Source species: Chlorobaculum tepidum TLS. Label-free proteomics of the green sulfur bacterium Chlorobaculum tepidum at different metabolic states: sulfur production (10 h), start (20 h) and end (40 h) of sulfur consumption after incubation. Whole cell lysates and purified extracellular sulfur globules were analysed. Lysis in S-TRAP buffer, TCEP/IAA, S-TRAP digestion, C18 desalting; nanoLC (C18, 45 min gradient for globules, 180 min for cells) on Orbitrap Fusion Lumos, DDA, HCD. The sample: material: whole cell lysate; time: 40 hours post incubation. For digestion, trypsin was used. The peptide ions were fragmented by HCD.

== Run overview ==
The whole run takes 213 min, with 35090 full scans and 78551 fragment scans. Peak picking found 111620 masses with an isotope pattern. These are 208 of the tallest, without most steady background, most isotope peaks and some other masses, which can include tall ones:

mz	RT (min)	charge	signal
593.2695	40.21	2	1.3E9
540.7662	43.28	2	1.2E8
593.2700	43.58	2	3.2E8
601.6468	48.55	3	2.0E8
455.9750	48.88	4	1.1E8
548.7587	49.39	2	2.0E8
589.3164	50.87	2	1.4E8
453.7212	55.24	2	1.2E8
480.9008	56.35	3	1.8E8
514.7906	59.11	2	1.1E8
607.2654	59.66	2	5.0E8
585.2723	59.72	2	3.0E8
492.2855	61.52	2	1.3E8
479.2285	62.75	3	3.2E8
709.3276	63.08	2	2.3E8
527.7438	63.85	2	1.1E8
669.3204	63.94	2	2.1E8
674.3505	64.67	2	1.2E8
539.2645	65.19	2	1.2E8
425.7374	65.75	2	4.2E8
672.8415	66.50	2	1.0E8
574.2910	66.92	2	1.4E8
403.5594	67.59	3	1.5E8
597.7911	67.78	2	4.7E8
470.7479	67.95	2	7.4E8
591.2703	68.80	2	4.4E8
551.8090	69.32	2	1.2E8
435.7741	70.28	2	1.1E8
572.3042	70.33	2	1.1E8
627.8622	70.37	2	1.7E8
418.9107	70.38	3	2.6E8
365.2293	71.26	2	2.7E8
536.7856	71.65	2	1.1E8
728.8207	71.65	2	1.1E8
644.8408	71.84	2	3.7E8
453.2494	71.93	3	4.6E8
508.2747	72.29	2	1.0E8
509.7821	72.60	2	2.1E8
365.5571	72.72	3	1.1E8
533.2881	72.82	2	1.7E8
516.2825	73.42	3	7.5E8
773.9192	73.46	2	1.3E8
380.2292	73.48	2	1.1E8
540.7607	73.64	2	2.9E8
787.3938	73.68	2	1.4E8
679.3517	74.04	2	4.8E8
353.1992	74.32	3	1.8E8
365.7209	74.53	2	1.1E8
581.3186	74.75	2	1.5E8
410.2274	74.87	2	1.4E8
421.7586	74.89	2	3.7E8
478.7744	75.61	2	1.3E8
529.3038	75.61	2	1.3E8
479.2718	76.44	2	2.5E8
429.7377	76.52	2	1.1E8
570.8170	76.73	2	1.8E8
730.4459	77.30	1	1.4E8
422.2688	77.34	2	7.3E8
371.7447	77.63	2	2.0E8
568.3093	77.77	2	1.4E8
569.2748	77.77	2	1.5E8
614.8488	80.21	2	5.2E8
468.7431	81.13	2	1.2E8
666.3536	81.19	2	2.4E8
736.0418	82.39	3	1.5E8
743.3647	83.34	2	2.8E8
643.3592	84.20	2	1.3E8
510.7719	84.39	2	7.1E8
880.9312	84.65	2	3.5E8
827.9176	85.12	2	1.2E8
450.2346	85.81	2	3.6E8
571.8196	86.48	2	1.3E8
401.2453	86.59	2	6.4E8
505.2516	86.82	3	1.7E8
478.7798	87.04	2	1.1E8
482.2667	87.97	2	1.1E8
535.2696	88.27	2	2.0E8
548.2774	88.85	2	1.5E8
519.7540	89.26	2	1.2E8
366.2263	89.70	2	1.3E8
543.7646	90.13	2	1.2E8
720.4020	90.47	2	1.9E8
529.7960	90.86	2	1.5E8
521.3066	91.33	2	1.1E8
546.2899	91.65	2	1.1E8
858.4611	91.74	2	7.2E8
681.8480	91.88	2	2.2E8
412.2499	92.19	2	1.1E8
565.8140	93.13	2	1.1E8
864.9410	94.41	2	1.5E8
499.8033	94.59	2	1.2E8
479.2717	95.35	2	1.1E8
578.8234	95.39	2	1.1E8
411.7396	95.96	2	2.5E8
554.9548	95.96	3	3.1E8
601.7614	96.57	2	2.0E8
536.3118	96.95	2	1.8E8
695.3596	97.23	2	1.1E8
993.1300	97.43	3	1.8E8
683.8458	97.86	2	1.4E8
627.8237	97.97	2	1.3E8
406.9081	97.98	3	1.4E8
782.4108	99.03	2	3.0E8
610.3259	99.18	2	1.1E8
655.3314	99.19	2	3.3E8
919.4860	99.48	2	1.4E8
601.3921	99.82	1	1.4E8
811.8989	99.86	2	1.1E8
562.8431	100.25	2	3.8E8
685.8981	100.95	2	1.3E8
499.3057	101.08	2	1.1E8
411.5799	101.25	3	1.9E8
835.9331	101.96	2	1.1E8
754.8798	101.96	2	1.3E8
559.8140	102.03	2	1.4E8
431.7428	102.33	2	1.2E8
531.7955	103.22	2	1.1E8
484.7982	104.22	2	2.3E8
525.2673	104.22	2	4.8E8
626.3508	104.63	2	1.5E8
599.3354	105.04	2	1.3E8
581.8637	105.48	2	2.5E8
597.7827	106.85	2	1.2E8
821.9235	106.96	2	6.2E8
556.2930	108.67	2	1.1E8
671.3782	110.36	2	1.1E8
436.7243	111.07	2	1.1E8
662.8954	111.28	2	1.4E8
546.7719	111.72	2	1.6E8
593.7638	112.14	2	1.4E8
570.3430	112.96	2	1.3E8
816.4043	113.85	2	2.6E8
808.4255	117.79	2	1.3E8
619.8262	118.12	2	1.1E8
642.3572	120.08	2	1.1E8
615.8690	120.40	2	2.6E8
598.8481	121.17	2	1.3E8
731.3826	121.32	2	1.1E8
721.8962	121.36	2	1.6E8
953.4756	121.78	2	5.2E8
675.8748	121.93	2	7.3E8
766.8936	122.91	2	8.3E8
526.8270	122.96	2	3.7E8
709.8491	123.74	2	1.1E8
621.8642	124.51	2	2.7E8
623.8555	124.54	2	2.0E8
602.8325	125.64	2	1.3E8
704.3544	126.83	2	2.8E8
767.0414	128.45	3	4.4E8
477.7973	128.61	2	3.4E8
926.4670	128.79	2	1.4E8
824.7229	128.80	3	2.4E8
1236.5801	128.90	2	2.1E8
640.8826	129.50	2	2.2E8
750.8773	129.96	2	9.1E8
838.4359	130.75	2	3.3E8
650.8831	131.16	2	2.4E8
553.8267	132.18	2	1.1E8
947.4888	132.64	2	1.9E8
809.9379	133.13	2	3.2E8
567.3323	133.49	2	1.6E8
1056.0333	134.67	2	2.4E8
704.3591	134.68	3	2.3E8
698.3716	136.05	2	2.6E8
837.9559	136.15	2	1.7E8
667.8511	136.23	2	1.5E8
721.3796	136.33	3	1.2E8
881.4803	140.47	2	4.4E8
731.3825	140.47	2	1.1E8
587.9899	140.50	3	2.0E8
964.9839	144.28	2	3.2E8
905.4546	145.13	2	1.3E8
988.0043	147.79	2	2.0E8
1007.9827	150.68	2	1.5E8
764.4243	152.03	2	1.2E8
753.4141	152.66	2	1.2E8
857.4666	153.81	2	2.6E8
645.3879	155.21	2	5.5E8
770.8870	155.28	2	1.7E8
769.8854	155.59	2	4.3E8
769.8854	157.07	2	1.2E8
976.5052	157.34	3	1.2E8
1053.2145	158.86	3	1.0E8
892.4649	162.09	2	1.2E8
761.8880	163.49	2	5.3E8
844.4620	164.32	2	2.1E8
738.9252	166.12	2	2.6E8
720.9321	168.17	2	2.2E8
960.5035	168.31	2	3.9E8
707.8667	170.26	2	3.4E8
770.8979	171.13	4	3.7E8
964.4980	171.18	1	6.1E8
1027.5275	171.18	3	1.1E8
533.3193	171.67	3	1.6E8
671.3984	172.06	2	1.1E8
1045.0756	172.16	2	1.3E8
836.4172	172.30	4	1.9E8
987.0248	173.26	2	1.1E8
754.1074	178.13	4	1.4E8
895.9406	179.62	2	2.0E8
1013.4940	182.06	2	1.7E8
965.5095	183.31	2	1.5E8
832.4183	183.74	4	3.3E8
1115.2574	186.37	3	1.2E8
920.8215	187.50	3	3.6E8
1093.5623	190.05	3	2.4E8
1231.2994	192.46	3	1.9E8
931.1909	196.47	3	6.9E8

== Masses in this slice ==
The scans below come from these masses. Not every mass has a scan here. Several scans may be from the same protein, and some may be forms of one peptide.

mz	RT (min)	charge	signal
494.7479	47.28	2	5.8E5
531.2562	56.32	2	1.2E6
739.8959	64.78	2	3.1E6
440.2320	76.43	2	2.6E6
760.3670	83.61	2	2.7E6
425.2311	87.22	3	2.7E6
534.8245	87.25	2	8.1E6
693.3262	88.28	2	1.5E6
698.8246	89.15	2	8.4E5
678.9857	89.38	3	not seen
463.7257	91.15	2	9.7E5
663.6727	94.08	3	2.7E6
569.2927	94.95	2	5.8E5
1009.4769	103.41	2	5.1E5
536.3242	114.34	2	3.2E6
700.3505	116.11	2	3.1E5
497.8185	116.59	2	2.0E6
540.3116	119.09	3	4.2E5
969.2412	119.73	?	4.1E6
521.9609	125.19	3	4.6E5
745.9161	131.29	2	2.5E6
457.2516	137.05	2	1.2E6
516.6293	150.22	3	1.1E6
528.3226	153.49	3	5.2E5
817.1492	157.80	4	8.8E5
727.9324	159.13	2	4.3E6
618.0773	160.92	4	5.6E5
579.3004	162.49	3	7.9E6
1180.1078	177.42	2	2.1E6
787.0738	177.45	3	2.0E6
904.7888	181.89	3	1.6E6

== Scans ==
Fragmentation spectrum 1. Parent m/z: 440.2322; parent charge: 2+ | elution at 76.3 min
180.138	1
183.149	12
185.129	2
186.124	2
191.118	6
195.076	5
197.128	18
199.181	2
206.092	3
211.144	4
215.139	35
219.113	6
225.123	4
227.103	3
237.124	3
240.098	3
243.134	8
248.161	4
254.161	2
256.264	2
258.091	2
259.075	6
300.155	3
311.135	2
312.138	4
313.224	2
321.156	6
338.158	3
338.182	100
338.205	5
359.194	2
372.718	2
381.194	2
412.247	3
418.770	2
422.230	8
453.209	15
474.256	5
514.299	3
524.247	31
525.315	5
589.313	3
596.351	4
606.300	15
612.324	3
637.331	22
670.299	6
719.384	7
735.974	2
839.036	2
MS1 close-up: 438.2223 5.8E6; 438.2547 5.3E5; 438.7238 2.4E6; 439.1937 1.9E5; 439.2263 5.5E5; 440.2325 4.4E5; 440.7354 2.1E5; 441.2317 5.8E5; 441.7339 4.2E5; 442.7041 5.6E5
Call: ELLADYR - high, 99%
Protein: magnesium chelatase (bchH-3, H2VFJ9)
Peak labels:
  338.182 y2
  453.209 y3
  524.247 y4
  637.331 y5
  243.134 b2
  321.156 y2-NH3
  225.123 b2-H2O
  338.205 b3-H2O
  215.139 a2
  185.129 int LA
  300.155 int LAD

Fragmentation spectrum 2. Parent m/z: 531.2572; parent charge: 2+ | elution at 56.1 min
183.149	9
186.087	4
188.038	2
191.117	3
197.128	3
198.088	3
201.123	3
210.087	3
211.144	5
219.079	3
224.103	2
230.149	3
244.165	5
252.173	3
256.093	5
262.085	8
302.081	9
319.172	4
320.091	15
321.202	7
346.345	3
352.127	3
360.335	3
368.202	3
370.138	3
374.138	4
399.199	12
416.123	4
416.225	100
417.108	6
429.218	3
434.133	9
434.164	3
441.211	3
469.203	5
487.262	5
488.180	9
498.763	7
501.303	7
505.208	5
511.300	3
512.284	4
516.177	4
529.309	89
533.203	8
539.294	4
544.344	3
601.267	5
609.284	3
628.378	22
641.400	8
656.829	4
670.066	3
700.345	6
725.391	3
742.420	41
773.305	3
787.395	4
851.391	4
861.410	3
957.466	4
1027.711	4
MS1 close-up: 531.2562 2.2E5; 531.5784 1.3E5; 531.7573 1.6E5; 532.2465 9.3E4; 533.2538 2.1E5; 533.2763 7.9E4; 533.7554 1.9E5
Call: DGM[Oxidation]NVLPSGR - high, 99%
Protein: magnesium chelatase (bchH-3, H2VFJ9)
Peak labels:
  319.172 y3
  416.225 y4
  529.309 y5
  628.378 y6
  742.420 y7
  320.091 b3
  434.133 b4
  533.203 b5
  399.199 y4-NH3
  511.300 y5-H2O
  512.284 y5-NH3
  725.391 y7-NH3
  256.093 b3-CH4SO
  302.081 b3-H2O
  370.138 b4-CH4SO
  416.123 b4-H2O
  417.108 b4-NH3
  469.203 b5-CH4SO
  516.177 b5-NH3
  505.208 a5
  183.149 int LP-CO
  211.144 int LP
  262.085 int M[Oxidation]N

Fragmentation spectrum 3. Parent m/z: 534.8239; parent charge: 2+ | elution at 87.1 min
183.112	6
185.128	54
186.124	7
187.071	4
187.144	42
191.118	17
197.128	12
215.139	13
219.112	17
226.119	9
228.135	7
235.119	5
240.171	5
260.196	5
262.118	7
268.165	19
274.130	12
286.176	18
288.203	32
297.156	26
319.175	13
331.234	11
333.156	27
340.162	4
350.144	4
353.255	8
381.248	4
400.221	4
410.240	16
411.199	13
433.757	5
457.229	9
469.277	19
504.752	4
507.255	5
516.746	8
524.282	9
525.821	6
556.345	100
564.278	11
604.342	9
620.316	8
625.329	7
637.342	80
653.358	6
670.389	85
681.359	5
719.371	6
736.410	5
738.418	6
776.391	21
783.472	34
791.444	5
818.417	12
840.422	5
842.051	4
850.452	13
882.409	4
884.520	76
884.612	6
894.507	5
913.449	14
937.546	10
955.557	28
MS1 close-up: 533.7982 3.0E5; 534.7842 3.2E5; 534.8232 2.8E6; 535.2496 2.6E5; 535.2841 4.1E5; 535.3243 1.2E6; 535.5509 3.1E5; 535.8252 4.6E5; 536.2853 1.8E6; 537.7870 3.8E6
Call: LATLNPQAIK - high, 99%
Protein: magnesium chelatase (bchH-3, H2VFJ9)
Peak labels:
  260.196 y2
  331.234 y3
  556.345 y5
  670.389 y6
  783.472 y7
  884.520 y8
  955.557 y9
  185.128 b2
  286.176 b3
  738.418 b7
  653.358 y6-NH3
  433.757 y8-H2O++
  937.546 y9-H2O
  469.277 y9-H2O++
  268.165 b3-H2O
  381.248 b4-H2O
  791.444 b8-H2O
  525.821 precursor-H2O++
  187.144 int TL-CO
  197.128 int TL-H2O
  215.139 int TL
  226.119 int PQ
  228.135 int LN
  297.156 int PQA
  340.162 int NPQ
  400.221 int ATLN
  410.240 int PQAI
  411.199 int NPQA

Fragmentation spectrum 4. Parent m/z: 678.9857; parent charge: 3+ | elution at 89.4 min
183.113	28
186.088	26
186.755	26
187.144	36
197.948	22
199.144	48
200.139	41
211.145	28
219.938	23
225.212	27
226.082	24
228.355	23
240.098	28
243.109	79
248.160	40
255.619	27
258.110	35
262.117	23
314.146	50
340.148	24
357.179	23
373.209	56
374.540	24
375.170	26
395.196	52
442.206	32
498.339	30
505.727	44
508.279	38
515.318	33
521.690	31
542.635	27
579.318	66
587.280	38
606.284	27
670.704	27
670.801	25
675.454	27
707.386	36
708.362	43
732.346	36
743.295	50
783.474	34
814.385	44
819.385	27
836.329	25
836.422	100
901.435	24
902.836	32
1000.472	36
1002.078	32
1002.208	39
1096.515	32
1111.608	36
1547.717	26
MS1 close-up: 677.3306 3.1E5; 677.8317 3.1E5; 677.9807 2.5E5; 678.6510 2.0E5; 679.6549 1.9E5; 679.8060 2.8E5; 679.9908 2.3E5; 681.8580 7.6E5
Call: NQAQGEDVEQVQEAIM[Oxidation]TK as its M+1 isotope - high, 98%
Protein: magnesium chelatase (bchH-3, H2VFJ9)
Peak labels:
  248.160 y2
  395.196 y3
  508.279 y4
  579.318 y5
  708.362 y6
  836.422 y7
  243.109 b2
  314.146 b3
  442.206 b4
  743.295 b7
  515.318 y5-CH4SO
  819.385 y7-NH3
  226.082 b2-NH3
  357.179 int VEQ

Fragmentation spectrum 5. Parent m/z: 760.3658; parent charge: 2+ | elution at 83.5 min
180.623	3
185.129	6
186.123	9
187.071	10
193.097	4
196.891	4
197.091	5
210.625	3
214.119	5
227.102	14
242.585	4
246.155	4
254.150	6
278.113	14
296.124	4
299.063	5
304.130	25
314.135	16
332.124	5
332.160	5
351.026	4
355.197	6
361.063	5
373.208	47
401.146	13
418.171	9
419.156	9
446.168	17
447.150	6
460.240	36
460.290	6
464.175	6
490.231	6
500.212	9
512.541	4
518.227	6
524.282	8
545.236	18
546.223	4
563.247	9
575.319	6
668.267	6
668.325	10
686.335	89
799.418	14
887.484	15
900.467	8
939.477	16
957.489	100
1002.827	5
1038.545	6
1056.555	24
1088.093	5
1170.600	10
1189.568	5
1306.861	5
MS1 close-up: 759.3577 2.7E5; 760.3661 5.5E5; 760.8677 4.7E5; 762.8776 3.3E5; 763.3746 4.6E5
Call: EGYNVGTLPESPEK - high, 99%
Protein: magnesium chelatase (bchH-3, H2VFJ9)
Peak labels:
  373.208 y3
  460.240 y4
  686.335 y6
  799.418 y7
  900.467 y8
  957.489 y9
  1056.555 y10
  1170.600 y11
  187.071 b2
  464.175 b4
  563.247 b5
  355.197 y3-H2O
  668.325 y6-H2O
  939.477 y9-H2O
  1038.545 y10-H2O
  332.124 b3-H2O
  446.168 b4-H2O
  447.150 b4-NH3
  545.236 b5-H2O
  546.223 b5-NH3
  186.123 int NV-CO
  214.119 int NV
  227.102 int PE
  278.113 int YN
  296.124 int PES-H2O
  314.135 int PES

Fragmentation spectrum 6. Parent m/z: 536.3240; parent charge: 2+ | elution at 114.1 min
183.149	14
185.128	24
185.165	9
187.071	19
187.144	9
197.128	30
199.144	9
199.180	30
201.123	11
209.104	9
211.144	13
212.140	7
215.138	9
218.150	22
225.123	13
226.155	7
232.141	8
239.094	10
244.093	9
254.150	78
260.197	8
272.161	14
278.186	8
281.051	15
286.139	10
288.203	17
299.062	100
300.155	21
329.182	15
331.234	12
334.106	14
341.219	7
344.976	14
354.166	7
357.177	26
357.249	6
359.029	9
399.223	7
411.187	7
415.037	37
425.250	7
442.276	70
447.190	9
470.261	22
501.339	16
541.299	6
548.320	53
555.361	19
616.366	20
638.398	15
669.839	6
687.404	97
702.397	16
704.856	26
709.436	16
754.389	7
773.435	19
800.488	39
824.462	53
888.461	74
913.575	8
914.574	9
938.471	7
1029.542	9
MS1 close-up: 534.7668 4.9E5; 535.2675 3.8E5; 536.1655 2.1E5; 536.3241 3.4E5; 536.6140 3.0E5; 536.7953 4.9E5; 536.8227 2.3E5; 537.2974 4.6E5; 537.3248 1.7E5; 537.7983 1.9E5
Call: GTLIADGLIAK - high, 99%
Protein: magnesium chelatase (bchH-3, H2VFJ9)
Peak labels:
  218.150 y2
  331.234 y3
  501.339 y5
  616.366 y6
  687.404 y7
  800.488 y8
  913.575 y9
  272.161 b3
  201.123 y2-NH3
  254.150 b3-H2O
  244.093 int ADG
  286.139 int DGL
  357.177 int IADG
  399.223 int DGLI
  914.574 y9 M+1
Probable co-eluting peptide: AIDAM[Oxidation]IPIGR, 2+, precursor 536.79. Ions: b2 185.128, y2 232.141, b3 300.155, y4 442.276, y5 555.361, y6 702.397, y7 773.435, y8 888.461

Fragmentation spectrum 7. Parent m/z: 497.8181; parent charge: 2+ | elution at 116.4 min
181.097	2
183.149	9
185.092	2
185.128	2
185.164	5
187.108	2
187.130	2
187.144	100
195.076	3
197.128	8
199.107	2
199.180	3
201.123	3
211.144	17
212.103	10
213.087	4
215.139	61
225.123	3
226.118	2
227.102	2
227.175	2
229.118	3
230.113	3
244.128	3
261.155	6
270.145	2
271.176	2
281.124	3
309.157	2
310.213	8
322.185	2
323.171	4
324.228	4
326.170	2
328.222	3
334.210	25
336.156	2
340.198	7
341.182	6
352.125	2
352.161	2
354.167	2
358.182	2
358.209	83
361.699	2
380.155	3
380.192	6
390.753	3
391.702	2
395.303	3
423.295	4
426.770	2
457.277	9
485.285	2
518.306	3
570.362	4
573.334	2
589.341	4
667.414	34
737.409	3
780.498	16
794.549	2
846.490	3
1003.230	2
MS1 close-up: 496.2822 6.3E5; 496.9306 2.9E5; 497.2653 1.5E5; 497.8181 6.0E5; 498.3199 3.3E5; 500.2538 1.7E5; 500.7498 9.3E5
Call: TILPLVPNK - high, 99%
Protein: magnesium chelatase (bchH-3, H2VFJ9)
Peak labels:
  261.155 y2
  358.209 y3
  457.277 y4
  570.362 y5
  667.414 y6
  334.210 y6++
  780.498 y7
  390.753 y7++
  215.139 b2
  328.222 b3
  244.128 y2-NH3
  340.198 y3-H2O
  341.182 y3-NH3
  197.128 b2-H2O
  310.213 b3-H2O
  187.144 a2
  183.149 int LP-CO
  199.180 int IL-CO
  211.144 int LP
  212.103 int PN
  227.175 int IL
  324.228 int ILP
  423.295 int LPLV

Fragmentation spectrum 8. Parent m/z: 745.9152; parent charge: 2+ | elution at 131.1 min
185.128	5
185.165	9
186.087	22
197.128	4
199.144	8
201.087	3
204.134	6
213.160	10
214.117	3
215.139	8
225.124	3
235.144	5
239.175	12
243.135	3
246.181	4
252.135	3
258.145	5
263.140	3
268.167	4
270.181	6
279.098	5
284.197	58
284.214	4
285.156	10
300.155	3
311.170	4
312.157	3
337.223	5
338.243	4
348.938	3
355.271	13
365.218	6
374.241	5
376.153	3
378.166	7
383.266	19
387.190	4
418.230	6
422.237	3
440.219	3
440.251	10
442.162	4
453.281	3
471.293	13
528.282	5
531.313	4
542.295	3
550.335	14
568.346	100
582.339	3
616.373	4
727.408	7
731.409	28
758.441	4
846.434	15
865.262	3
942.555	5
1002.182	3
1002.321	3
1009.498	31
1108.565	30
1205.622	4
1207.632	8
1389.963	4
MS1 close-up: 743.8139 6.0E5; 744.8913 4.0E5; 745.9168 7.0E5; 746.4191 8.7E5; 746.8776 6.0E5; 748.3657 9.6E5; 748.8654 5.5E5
Call: VALVVYDYPPGLGK - high, 99%
Protein: magnesium chelatase (bchH-3, H2VFJ9)
Peak labels:
  204.134 y2
  374.241 y4
  471.293 y5
  568.346 y6
  731.409 y7
  846.434 y8
  1009.498 y9
  1108.565 y10
  1207.632 y11
  284.197 b3
  383.266 b4
  355.271 a4
  185.128 int AL
  185.165 int LV-CO
  199.144 int VV
  213.160 int LV
  235.144 int VY-CO
  252.135 int PPG
  263.140 int VY
  268.167 int PGL
  279.098 int YD
  365.218 int PPGL
  376.153 int DYP
  378.166 int VYD
  422.237 int PPGLG
  442.162 int YDY
Probable co-eluting peptide: ANVAEVM[Oxidation]NIIGDVK, 2+, precursor 744.89. Ions: b2 186.087, y2 246.181, b3 285.156, y4 418.230, y5 531.313, y7 758.441

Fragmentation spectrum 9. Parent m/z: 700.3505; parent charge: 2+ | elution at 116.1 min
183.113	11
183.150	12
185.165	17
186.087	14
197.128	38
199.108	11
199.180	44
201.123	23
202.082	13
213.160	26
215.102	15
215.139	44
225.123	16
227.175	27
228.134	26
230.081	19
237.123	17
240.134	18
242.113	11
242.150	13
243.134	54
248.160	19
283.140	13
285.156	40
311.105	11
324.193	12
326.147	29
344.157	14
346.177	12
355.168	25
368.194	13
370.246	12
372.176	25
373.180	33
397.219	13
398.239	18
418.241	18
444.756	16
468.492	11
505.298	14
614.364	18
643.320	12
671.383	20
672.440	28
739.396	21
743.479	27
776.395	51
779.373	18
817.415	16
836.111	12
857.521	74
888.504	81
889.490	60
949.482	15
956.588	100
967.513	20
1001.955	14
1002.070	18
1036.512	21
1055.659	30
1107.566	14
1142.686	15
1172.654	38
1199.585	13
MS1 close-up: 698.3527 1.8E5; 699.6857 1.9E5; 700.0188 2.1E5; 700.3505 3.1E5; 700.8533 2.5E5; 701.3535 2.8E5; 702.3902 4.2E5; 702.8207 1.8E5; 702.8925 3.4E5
Call: VTYM[Oxidation]LGWDAVTK - fairly high, 90%
Protein: magnesium chelatase (bchH-3, H2VFJ9)
Peak labels:
  248.160 y2
  776.395 y7
  889.490 y8
  1036.512 y9
  1199.585 y10
  201.123 b2
  183.113 b2-H2O
  346.177 b3-H2O
Probable co-eluting peptide: AAGGSVVNAGTIILR, 2+, precursor 699.91. Ions: b5 344.157, y6 672.440, y7 743.479, y8 857.521, y9 956.588, y10 1055.659, y11 1142.686

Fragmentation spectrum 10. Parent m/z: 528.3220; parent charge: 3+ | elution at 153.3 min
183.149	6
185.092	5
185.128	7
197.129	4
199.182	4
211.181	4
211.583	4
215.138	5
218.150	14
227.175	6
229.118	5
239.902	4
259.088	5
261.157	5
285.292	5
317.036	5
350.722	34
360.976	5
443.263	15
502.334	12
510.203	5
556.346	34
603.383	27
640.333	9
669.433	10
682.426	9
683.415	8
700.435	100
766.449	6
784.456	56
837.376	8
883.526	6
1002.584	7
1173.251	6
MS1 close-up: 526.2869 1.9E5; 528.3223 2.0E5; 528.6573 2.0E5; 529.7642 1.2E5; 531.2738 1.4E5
Call: KATAALLDVPTTLLR - high, 99%
Protein: magnesium chelatase (bchH-3, H2VFJ9)
Peak labels:
  502.334 y4
  603.383 y5
  700.435 y6
  350.722 y6++
  443.263 b5
  556.346 b6
  669.433 b7
  784.456 b8
  883.526 b9
  682.426 y6-H2O
  683.415 y6-NH3
  766.449 b8-H2O
  185.128 int AL
  197.129 int VP
  199.182 int LL-CO
  215.138 int TL
  227.175 int LL
  229.118 int LD

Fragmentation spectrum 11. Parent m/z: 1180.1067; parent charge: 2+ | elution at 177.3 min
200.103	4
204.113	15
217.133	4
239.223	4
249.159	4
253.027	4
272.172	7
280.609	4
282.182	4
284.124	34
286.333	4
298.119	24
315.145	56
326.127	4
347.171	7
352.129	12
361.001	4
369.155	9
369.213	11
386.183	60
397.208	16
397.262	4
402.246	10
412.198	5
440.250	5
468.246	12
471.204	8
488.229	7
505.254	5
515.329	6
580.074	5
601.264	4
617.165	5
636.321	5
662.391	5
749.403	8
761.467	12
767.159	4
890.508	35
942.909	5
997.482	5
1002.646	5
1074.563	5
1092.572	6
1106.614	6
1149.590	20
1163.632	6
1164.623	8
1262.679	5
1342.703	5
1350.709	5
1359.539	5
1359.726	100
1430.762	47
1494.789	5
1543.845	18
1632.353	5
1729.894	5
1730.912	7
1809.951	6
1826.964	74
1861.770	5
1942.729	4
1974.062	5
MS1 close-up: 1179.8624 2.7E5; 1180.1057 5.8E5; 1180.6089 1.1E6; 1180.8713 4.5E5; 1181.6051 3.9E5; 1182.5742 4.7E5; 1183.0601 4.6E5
Call: WQAFPGEIAPIGSDEVFLGGLR - high, 99%
Protein: magnesium chelatase (bchH-3, H2VFJ9)
Peak labels:
  402.246 y4
  515.329 y5
  761.467 y7
  890.508 y8
  1092.572 y10
  1149.590 y11
  1262.679 y12
  1359.726 y13
  1430.762 y14
  1543.845 y15
  1826.964 y18
  315.145 b2
  386.183 b3
  1074.563 y10-H2O
  1342.703 y13-NH3
  1809.951 y18-NH3
  298.119 b2-NH3
  369.155 b3-NH3
  200.103 int QA
  282.182 int IAP
  284.124 int PGE
  347.171 int QAF
  397.208 int PGEI
  468.246 int PGEIA

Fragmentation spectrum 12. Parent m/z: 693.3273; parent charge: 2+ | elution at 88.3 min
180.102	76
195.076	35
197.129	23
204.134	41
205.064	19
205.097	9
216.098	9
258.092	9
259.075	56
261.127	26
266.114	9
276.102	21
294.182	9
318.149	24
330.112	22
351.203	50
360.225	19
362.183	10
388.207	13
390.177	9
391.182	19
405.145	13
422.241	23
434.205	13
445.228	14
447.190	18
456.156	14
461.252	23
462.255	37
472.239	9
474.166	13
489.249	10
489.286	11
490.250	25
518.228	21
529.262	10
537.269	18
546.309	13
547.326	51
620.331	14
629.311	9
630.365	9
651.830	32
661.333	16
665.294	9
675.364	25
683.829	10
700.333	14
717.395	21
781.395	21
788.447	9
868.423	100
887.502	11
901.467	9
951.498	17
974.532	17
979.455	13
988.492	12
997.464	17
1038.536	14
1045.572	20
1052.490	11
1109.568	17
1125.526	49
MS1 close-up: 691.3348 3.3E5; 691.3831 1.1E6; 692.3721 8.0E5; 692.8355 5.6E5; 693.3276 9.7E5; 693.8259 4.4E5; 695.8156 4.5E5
Call: LM[Oxidation]GAEPAYDAFGK - high, 99%
Protein: magnesium chelatase (bchH-3, H2VFJ9)
Peak labels:
  204.134 y2
  351.203 y3
  422.241 y4
  537.269 y5
  700.333 y6
  868.423 y8
  997.464 y9
  1125.526 y11
  261.127 b2
  318.149 b3
  518.228 b5
  979.455 y9-H2O
  197.129 b2-CH4SO
  405.145 int M[Oxidation]GAE
  447.190 int PAYD
  665.294 int PAYDAF
Probable co-eluting peptide: QM[Oxidation]ASGLSM[Oxidation]PVGFK, 2+, precursor 692.83. Ions: b2 276.102, y2 294.182, y5 547.326, y7 781.395, y9 951.498, y10 1038.536, y11 1109.568

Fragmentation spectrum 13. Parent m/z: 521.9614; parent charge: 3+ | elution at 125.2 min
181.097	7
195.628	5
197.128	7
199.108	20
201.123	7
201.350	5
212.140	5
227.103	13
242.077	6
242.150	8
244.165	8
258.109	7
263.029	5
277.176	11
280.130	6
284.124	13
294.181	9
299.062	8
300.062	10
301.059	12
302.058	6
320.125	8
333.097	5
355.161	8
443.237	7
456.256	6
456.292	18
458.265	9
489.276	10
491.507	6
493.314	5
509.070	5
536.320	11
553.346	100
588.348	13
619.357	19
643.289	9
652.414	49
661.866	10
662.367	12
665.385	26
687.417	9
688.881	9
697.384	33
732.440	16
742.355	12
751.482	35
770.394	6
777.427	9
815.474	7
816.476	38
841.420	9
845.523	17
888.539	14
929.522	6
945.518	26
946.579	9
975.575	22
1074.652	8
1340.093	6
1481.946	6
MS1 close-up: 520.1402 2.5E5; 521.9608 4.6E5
Call: GLATM[Oxidation]VSHVVPPLAR - high, 98%
Protein: magnesium chelatase (bchH-3, H2VFJ9)
Peak labels:
  456.292 y4
  553.346 y5
  277.176 y5++
  652.414 y6
  751.482 y7
  888.539 y8
  975.575 y9
  661.866 y12++
  697.384 y13++
  242.150 b3
  536.320 y5-NH3
  665.385 y13-CH4SO++
  197.128 int VP
  294.181 int VPP
  320.125 int ATM[Oxidation]
  662.367 y12++ M+1

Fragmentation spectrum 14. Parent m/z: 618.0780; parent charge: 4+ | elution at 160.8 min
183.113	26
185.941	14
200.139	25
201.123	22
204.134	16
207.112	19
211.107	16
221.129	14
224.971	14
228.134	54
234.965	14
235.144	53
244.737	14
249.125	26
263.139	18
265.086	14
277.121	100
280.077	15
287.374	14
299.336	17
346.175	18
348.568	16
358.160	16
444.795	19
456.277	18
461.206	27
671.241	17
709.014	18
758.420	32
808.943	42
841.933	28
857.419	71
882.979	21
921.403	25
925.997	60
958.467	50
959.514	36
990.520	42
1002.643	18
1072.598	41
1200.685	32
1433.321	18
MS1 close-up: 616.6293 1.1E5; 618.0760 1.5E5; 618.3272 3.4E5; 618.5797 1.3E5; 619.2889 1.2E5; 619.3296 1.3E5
Call: LNYVESFTSDIKLDEADKLLR - fairly high, 90%
Protein: magnesium chelatase (bchH-3, H2VFJ9)
Peak labels:
  959.514 y8
  1072.598 y9
  1200.685 y10
  758.420 y13++
  808.943 y14++
  925.997 y16++
  990.520 y17++
  228.134 b2
  211.107 b2-NH3
  200.139 a2
  358.160 int LDE

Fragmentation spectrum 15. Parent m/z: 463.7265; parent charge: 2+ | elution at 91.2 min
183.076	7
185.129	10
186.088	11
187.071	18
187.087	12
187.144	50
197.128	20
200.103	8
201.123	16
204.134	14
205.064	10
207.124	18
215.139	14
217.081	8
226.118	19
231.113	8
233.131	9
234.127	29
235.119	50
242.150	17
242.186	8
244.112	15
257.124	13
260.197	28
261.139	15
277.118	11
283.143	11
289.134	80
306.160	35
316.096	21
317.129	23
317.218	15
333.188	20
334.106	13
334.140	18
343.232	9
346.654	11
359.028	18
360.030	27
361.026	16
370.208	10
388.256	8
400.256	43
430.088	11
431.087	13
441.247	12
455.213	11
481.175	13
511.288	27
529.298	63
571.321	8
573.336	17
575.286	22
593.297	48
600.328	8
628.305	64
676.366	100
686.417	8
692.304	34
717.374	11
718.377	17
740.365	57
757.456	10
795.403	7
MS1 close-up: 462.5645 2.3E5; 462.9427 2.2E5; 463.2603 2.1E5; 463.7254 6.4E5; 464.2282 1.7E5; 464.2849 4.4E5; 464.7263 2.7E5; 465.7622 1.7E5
Call: WFEGM[Oxidation]LK - fairly high, 90%
Protein: magnesium chelatase (bchH-3, H2VFJ9)
Peak labels:
  260.197 y2
  593.297 y5
  740.365 y6
  242.186 y2-H2O
  343.232 y3-CH4SO
  400.256 y4-CH4SO
  529.298 y5-CH4SO
  575.286 y5-H2O
  676.366 y6-CH4SO
  306.160 a2
  455.213 precursor-NH3++
Probable co-eluting peptide: GLAINAAIGK, 2+, precursor 464.29. Ions: y2 204.134, b3 242.150, y3 317.218, y4 388.256, y6 573.336, y7 686.417, y8 757.456

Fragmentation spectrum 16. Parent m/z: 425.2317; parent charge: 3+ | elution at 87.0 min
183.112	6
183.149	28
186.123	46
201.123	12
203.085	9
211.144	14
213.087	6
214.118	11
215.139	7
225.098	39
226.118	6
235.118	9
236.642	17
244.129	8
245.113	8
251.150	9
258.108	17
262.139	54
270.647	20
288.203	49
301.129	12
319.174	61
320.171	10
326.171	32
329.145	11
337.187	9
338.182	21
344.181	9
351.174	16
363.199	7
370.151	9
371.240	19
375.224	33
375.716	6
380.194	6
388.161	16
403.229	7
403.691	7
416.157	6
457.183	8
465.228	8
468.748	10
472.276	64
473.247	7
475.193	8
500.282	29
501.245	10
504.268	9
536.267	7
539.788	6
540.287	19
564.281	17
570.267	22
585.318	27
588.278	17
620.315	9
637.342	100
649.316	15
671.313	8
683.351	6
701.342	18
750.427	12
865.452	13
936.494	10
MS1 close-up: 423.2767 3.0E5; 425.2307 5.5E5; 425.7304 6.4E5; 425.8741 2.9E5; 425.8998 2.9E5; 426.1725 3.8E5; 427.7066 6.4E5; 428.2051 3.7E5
Call: ISHYSLTPLDK - high, 99%
Protein: magnesium chelatase (bchH-3, H2VFJ9)
Peak labels:
  262.139 y2
  375.224 y3
  472.276 y4
  236.642 y4++
  936.494 y8
  201.123 b2
  338.182 b3
  501.245 b4
  588.278 b5
  244.129 y2-H2O
  245.113 y2-NH3
  183.112 b2-H2O
  320.171 b3-H2O
  570.267 b5-H2O
  683.351 b6-H2O
  473.247 a4
  637.342 precursor++
  326.171 int PLD
  370.151 int SHY-H2O
  388.161 int SHY
  475.193 int SHYS

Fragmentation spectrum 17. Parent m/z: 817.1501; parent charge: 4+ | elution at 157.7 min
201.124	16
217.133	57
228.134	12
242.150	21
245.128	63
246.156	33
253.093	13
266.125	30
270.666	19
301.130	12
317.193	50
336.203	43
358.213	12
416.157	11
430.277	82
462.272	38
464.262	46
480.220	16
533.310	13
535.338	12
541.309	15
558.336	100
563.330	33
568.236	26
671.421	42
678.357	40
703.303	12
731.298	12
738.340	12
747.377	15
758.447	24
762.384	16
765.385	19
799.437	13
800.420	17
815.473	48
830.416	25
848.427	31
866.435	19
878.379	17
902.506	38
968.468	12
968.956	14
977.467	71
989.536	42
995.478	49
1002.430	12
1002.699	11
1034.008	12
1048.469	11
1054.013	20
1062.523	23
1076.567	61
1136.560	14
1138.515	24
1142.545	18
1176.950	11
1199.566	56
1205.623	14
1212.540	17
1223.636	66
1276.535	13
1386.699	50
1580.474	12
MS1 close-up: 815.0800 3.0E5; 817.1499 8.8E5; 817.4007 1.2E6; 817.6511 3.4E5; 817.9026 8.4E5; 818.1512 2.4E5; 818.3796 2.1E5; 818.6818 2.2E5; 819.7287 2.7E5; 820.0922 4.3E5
Call: VVHQVDSTEFGISDIDHYFSSSGSLQLAAR - high, 99%
Protein: magnesium chelatase (bchH-3, H2VFJ9)
Peak labels:
  246.156 y2
  317.193 y3
  430.277 y4
  558.336 y5
  671.421 y6
  758.447 y7
  815.473 y8
  902.506 y9
  989.536 y10
  1076.567 y11
  1223.636 y12
  1386.699 y13
  762.384 y14++
  977.467 y18++
  1034.008 y19++
  1062.523 y20++
  336.203 b3
  464.262 b4
  563.330 b5
  678.357 b6
  765.385 b7
  866.435 b8
  995.478 b9
  1142.545 b10
  1199.566 b11
  541.309 y5-NH3
  1205.623 y12-H2O
  968.468 y18-H2O++
  968.956 y18-NH3++
  1054.013 y20-NH3++
  747.377 b7-H2O
  848.427 b8-H2O
  535.338 a5
  201.124 int IS
  228.134 int QV
  242.150 int LQ
  253.093 int DH
  266.125 int HQ
  301.130 int HY
  416.157 int DHY
  480.220 int HQVD

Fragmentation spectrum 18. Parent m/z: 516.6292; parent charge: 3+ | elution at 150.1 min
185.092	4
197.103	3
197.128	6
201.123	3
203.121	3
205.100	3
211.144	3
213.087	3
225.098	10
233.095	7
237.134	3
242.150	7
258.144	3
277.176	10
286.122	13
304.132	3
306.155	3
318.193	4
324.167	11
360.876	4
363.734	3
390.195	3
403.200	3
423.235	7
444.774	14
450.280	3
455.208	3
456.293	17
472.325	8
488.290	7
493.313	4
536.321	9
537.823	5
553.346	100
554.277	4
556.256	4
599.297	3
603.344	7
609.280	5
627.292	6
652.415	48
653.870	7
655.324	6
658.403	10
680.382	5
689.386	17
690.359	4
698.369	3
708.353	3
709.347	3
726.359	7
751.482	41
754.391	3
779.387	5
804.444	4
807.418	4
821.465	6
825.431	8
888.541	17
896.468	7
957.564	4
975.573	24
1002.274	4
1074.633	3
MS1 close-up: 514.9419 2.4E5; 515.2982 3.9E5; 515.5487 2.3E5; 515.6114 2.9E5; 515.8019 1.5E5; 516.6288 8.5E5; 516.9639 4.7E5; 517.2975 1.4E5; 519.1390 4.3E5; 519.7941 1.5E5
Relative to scan 13, the neutral mass is about 16.00 Da lighter. Shared peaks include that scan's b3, y4, y5, y5++, y6, y7, y8 and y9. Shifted by that mass, divided by the ion's charge: that scan's y12++ to 653.870, y13++ to 689.386.
Call: GLATMVSHVVPPLAR - high, 99%
Protein: magnesium chelatase (bchH-3, H2VFJ9)
Peak labels:
  456.293 y4
  553.346 y5
  277.176 y5++
  652.415 y6
  751.482 y7
  888.541 y8
  444.774 y8++
  975.573 y9
  488.290 y9++
  1074.633 y10
  537.823 y10++
  603.344 y11++
  653.870 y12++
  689.386 y13++
  242.150 b3
  896.468 b9
  536.321 y5-NH3
  957.564 y9-H2O
  680.382 y13-H2O++
  779.387 b8-H2O
  390.195 b8-H2O++
  197.103 int SH-CO
  197.128 int VP
  205.100 int TM-CO
  211.144 int PL
  225.098 int SH
  233.095 int TM
  237.134 int HV
  286.122 int ATM-H2O
  304.132 int ATM
  306.155 int VSH-H2O
  324.167 int VSH
  403.200 int ATMV
  423.235 int VSHV
  455.208 int MVSH

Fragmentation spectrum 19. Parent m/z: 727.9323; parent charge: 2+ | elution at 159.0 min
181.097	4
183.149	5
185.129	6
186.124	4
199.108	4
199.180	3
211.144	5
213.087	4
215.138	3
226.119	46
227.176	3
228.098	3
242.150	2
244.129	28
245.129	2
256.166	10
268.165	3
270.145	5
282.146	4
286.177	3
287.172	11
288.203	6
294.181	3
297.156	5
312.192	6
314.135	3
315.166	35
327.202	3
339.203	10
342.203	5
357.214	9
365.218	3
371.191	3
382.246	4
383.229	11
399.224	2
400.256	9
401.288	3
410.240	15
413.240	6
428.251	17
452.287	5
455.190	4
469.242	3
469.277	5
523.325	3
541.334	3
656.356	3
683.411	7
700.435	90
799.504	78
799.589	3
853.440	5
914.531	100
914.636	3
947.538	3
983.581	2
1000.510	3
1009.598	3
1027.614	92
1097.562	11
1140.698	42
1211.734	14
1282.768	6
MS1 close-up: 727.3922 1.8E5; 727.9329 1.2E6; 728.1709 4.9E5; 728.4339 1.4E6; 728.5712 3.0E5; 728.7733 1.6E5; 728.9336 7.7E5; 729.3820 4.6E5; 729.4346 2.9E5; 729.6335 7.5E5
Relative to scan 10, the neutral mass is about 128.09 Da lighter. Shared peaks include scan 10's y6. Shifted by that mass: scan 10's b5 to 315.166 (b4 here), b6 to 428.251 (b5 here), b7 to 541.334 (b6 here), b8 to 656.356 (b7 here).
Call: ATAALLDVPTTLLR - high, 99%
Protein: magnesium chelatase (bchH-3, H2VFJ9)
Peak labels:
  288.203 y2
  401.288 y3
  700.435 y6
  799.504 y7
  400.256 y7++
  914.531 y8
  1027.614 y9
  1140.698 y10
  1211.734 y11
  1282.768 y12
  244.129 b3
  315.166 b4
  428.251 b5
  541.334 b6
  656.356 b7
  683.411 y6-NH3
  1009.598 y9-H2O
  226.119 b3-H2O
  297.156 b4-H2O
  410.240 b5-H2O
  523.325 b6-H2O
  287.172 a4
  181.097 int PT-H2O
  185.129 int AL
  199.108 int PT
  199.180 int LL-CO
  215.138 int TL
  227.176 int LL
  256.166 int AAL
  342.203 int LLD
  357.214 int TAAL
  399.224 int VPTT
  413.240 int ALLD

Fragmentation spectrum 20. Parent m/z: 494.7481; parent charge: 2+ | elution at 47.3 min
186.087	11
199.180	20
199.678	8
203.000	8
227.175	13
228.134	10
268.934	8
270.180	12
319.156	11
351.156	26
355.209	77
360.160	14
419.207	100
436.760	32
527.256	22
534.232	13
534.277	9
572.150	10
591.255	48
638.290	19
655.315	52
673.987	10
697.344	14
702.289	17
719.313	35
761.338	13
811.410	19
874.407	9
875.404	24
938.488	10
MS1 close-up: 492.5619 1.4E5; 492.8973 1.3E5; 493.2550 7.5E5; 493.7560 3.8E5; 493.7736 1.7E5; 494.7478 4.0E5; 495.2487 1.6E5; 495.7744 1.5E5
Call: LGVQGDPM[Oxidation]R - high, 99%
Protein: magnesium chelatase (bchH-3, H2VFJ9)
Peak labels:
  419.207 y3
  534.232 y4
  591.255 y5
  719.313 y6
  360.160 y6++
  875.404 y8
  270.180 b3
  355.209 y3-CH4SO
  527.256 y5-CH4SO
  655.315 y6-CH4SO
  702.289 y6-NH3
  351.156 y6-H2O++
  811.410 y8-CH4SO
  186.087 int QG
  228.134 int VQ

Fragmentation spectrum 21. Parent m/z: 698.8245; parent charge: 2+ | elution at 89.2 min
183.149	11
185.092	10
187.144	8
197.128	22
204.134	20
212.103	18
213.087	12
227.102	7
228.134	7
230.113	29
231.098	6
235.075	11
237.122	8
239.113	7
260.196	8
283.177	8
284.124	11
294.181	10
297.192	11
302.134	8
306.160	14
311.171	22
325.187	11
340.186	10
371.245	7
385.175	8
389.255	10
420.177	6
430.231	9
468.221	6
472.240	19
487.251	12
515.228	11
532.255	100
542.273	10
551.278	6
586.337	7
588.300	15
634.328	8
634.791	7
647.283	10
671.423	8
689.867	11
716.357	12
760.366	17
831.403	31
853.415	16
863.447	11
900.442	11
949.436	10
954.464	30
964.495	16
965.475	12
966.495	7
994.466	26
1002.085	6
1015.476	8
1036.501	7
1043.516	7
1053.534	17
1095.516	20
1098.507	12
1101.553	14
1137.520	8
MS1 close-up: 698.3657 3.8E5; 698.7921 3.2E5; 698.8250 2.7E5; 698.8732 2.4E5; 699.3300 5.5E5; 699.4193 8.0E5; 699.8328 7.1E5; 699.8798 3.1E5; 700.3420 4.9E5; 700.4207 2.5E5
Call: TAETYALDPEMR - high, 98%
Protein: magnesium chelatase (bchH-3, H2VFJ9)
Peak labels:
  306.160 y2
  532.255 y4
  647.283 y5
  760.366 y6
  831.403 y7
  994.466 y8
  1095.516 y9
  302.134 b3
  515.228 y4-NH3
  284.124 b3-H2O
  385.175 b4-H2O

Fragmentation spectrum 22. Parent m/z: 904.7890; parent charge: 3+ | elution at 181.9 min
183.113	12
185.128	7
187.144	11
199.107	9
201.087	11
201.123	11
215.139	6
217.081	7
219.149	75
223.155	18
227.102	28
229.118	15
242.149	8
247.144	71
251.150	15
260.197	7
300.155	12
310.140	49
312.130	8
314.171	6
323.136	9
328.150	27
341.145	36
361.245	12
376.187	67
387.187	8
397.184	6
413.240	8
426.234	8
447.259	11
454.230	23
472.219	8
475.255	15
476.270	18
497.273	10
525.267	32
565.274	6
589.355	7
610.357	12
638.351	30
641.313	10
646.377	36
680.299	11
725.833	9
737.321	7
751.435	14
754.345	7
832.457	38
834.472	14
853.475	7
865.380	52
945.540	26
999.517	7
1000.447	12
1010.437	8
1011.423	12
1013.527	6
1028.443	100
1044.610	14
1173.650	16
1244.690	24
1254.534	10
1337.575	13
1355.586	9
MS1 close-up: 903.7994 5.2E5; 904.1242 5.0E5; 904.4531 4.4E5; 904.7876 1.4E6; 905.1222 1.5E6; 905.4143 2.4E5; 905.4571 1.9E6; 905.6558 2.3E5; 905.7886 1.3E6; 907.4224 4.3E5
Call: HIAENDGQYPETIAEVIWGLDTIK - high, 99%
Protein: magnesium chelatase (bchH-3, H2VFJ9)
Peak labels:
  260.197 y2
  361.245 y3
  476.270 y4
  589.355 y5
  646.377 y6
  832.457 y7
  945.540 y8
  1044.610 y9
  1173.650 y10
  1244.690 y11
  251.150 b2
  565.274 b5
  680.299 b6
  737.321 b7
  865.380 b8
  1028.443 b9
  1254.534 b11
  1355.586 b12
  1010.437 b9-H2O
  1011.423 b9-NH3
  1337.575 b12-H2O
  725.833 b13-H2O++
  223.155 a2
  1000.447 a9
  300.155 int AEV
  310.140 int PET-H2O
  314.171 int IAE
  328.150 int PET
  387.187 int GLDT
  413.240 int IAEV
  472.219 int WGLD
  641.313 int PETIAE

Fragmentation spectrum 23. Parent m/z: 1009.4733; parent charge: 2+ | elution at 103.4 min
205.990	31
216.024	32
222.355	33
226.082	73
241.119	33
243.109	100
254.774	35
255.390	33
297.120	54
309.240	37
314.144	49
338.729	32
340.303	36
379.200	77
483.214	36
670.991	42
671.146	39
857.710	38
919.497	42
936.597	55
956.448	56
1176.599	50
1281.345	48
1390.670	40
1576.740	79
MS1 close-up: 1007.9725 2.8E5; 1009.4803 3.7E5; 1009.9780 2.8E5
Call: NQAQGEDVEQVQEAIMTK - fairly high, 90%
Protein: magnesium chelatase (bchH-3, H2VFJ9)
Peak labels:
  379.200 y3
  919.497 y8
  1176.599 y10
  1390.670 y12
  1576.740 y14
  243.109 b2
  314.144 b3
  226.082 b2-NH3
  297.120 b3-NH3

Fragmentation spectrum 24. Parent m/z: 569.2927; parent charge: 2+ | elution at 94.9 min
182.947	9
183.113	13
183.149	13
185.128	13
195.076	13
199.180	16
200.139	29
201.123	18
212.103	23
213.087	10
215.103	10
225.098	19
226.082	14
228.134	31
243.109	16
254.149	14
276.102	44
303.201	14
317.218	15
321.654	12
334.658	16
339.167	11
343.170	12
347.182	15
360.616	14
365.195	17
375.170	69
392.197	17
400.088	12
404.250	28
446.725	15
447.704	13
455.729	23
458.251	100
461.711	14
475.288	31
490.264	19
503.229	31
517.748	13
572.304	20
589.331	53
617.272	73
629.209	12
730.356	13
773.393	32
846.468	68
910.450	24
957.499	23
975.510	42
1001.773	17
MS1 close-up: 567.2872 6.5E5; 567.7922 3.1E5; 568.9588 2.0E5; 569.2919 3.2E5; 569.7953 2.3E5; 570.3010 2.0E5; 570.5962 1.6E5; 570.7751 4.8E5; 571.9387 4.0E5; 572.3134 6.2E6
Call: NIHSIDPWR - fairly high, 90%
Protein: magnesium chelatase (bchH-3, H2VFJ9)
Peak labels:
  458.251 y3
  773.393 y6
  910.450 y7
  455.729 y7++
  228.134 b2
  365.195 b3
  446.725 y7-H2O++
  347.182 b3-H2O
  200.139 a2

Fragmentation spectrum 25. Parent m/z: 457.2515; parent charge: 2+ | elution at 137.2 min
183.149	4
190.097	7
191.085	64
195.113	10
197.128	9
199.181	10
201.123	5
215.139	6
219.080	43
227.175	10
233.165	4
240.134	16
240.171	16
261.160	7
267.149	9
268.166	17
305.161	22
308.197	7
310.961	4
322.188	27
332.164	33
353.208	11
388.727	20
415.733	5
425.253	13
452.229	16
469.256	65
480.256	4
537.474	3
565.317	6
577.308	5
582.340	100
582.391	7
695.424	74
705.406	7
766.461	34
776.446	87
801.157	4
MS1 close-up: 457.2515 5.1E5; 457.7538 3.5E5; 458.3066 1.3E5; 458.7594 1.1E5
Call: M[Oxidation]ALLFFR - high, 99%
Protein: magnesium chelatase (bchH-3, H2VFJ9)
Peak labels:
  322.188 y2
  469.256 y3
  582.340 y4
  695.424 y5
  766.461 y6
  219.080 b2
  332.164 b3
  305.161 y2-NH3
  452.229 y3-NH3
  565.317 y4-NH3
  268.166 b3-CH4SO
  191.085 a2
  425.253 precursor-CH4SO++
  199.181 int LL-CO
  227.175 int LL
  233.165 int LF-CO
  261.160 int LF

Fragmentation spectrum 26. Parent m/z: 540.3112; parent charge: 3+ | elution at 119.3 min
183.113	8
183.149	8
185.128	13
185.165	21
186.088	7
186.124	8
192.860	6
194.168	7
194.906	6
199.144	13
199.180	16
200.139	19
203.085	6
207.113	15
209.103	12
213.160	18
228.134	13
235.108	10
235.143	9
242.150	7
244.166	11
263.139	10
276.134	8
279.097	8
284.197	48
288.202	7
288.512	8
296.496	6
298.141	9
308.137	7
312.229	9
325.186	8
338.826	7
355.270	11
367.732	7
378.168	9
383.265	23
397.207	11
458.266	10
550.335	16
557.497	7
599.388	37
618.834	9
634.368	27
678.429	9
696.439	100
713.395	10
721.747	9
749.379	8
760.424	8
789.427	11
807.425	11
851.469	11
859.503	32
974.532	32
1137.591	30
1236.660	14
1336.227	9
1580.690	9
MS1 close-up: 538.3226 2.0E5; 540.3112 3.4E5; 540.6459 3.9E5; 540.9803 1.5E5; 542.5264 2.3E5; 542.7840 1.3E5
Compared with scan 8, this peptide measures about 128.10 Da heavier. Shared peaks include that scan's b3 and b4. Shifted by that mass: scan 8's y5 to 599.388 (y6 here), y6 to 696.439 (y7 here), y7 to 859.503 (y8 here), y8 to 974.532 (y9 here), y9 to 1137.591 (y10 here).
Call: VALVVYDYPPGLGKK - high, 98%
Protein: magnesium chelatase (bchH-3, H2VFJ9)
Peak labels:
  599.388 y6
  696.439 y7
  859.503 y8
  974.532 y9
  1137.591 y10
  1236.660 y11
  618.834 y11++
  284.197 b3
  383.265 b4
  760.424 b7
  355.270 a4
  228.134 int GLG
  312.229 int LVV
  325.186 int PGLG
  378.168 int VYD
  550.335 int PPGLGK

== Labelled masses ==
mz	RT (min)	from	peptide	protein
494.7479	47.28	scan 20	LGVQGDPM[Oxidation]R	bchH-3
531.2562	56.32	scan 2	DGM[Oxidation]NVLPSGR	bchH-3
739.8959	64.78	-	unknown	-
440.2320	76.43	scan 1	ELLADYR	bchH-3
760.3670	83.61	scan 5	EGYNVGTLPESPEK	bchH-3
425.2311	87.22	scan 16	ISHYSLTPLDK	bchH-3
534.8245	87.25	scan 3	LATLNPQAIK	bchH-3
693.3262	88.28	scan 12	LM[Oxidation]GAEPAYDAFGK	bchH-3
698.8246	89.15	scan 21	TAETYALDPEMR	bchH-3
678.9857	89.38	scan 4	NQAQGEDVEQVQEAIM[Oxidation]TK as its M+1 isotope	bchH-3
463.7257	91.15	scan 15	WFEGM[Oxidation]LK	bchH-3
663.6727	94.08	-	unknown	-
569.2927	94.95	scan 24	NIHSIDPWR	bchH-3
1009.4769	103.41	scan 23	NQAQGEDVEQVQEAIMTK	bchH-3
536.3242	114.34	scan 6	GTLIADGLIAK	bchH-3
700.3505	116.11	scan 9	VTYM[Oxidation]LGWDAVTK	bchH-3
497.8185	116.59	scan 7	TILPLVPNK	bchH-3
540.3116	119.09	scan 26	VALVVYDYPPGLGKK	bchH-3
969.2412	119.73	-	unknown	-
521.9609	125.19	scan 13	GLATM[Oxidation]VSHVVPPLAR	bchH-3
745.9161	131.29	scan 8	VALVVYDYPPGLGK	bchH-3
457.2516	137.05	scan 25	M[Oxidation]ALLFFR	bchH-3
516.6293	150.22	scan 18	GLATMVSHVVPPLAR	bchH-3
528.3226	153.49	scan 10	KATAALLDVPTTLLR	bchH-3
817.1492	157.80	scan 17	VVHQVDSTEFGISDIDHYFSSSGSLQLAAR	bchH-3
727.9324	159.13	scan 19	ATAALLDVPTTLLR	bchH-3
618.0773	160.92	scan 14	LNYVESFTSDIKLDEADKLLR	bchH-3
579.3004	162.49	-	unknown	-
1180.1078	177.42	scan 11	WQAFPGEIAPIGSDEVFLGGLR	bchH-3
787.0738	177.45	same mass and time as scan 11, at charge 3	WQAFPGEIAPIGSDEVFLGGLR	bchH-3
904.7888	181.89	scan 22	HIAENDGQYPETIAEVIWGLDTIK	bchH-3

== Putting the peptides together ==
- Scans 1, 2, 3, 4, 5, 6, 7, 8, 9, 10, 11, 12, 13, 14, 15, 16, 17, 18, 19, 20, 21, 22, 23, 24, 25 and 26: 24 peptides of magnesium chelatase (bchH-3, H2VFJ9). These scans cover residues 145-153, 236-242, 408-436, 444-457, 501-522, 534-542, 624-638, 650-656, 659-676, 868-886, 896-930, 942-965, 1094-1123, 1134-1154, 1166-1172, 1185-1196, 1206-1217 and 1220-1229 of its 1271 residues.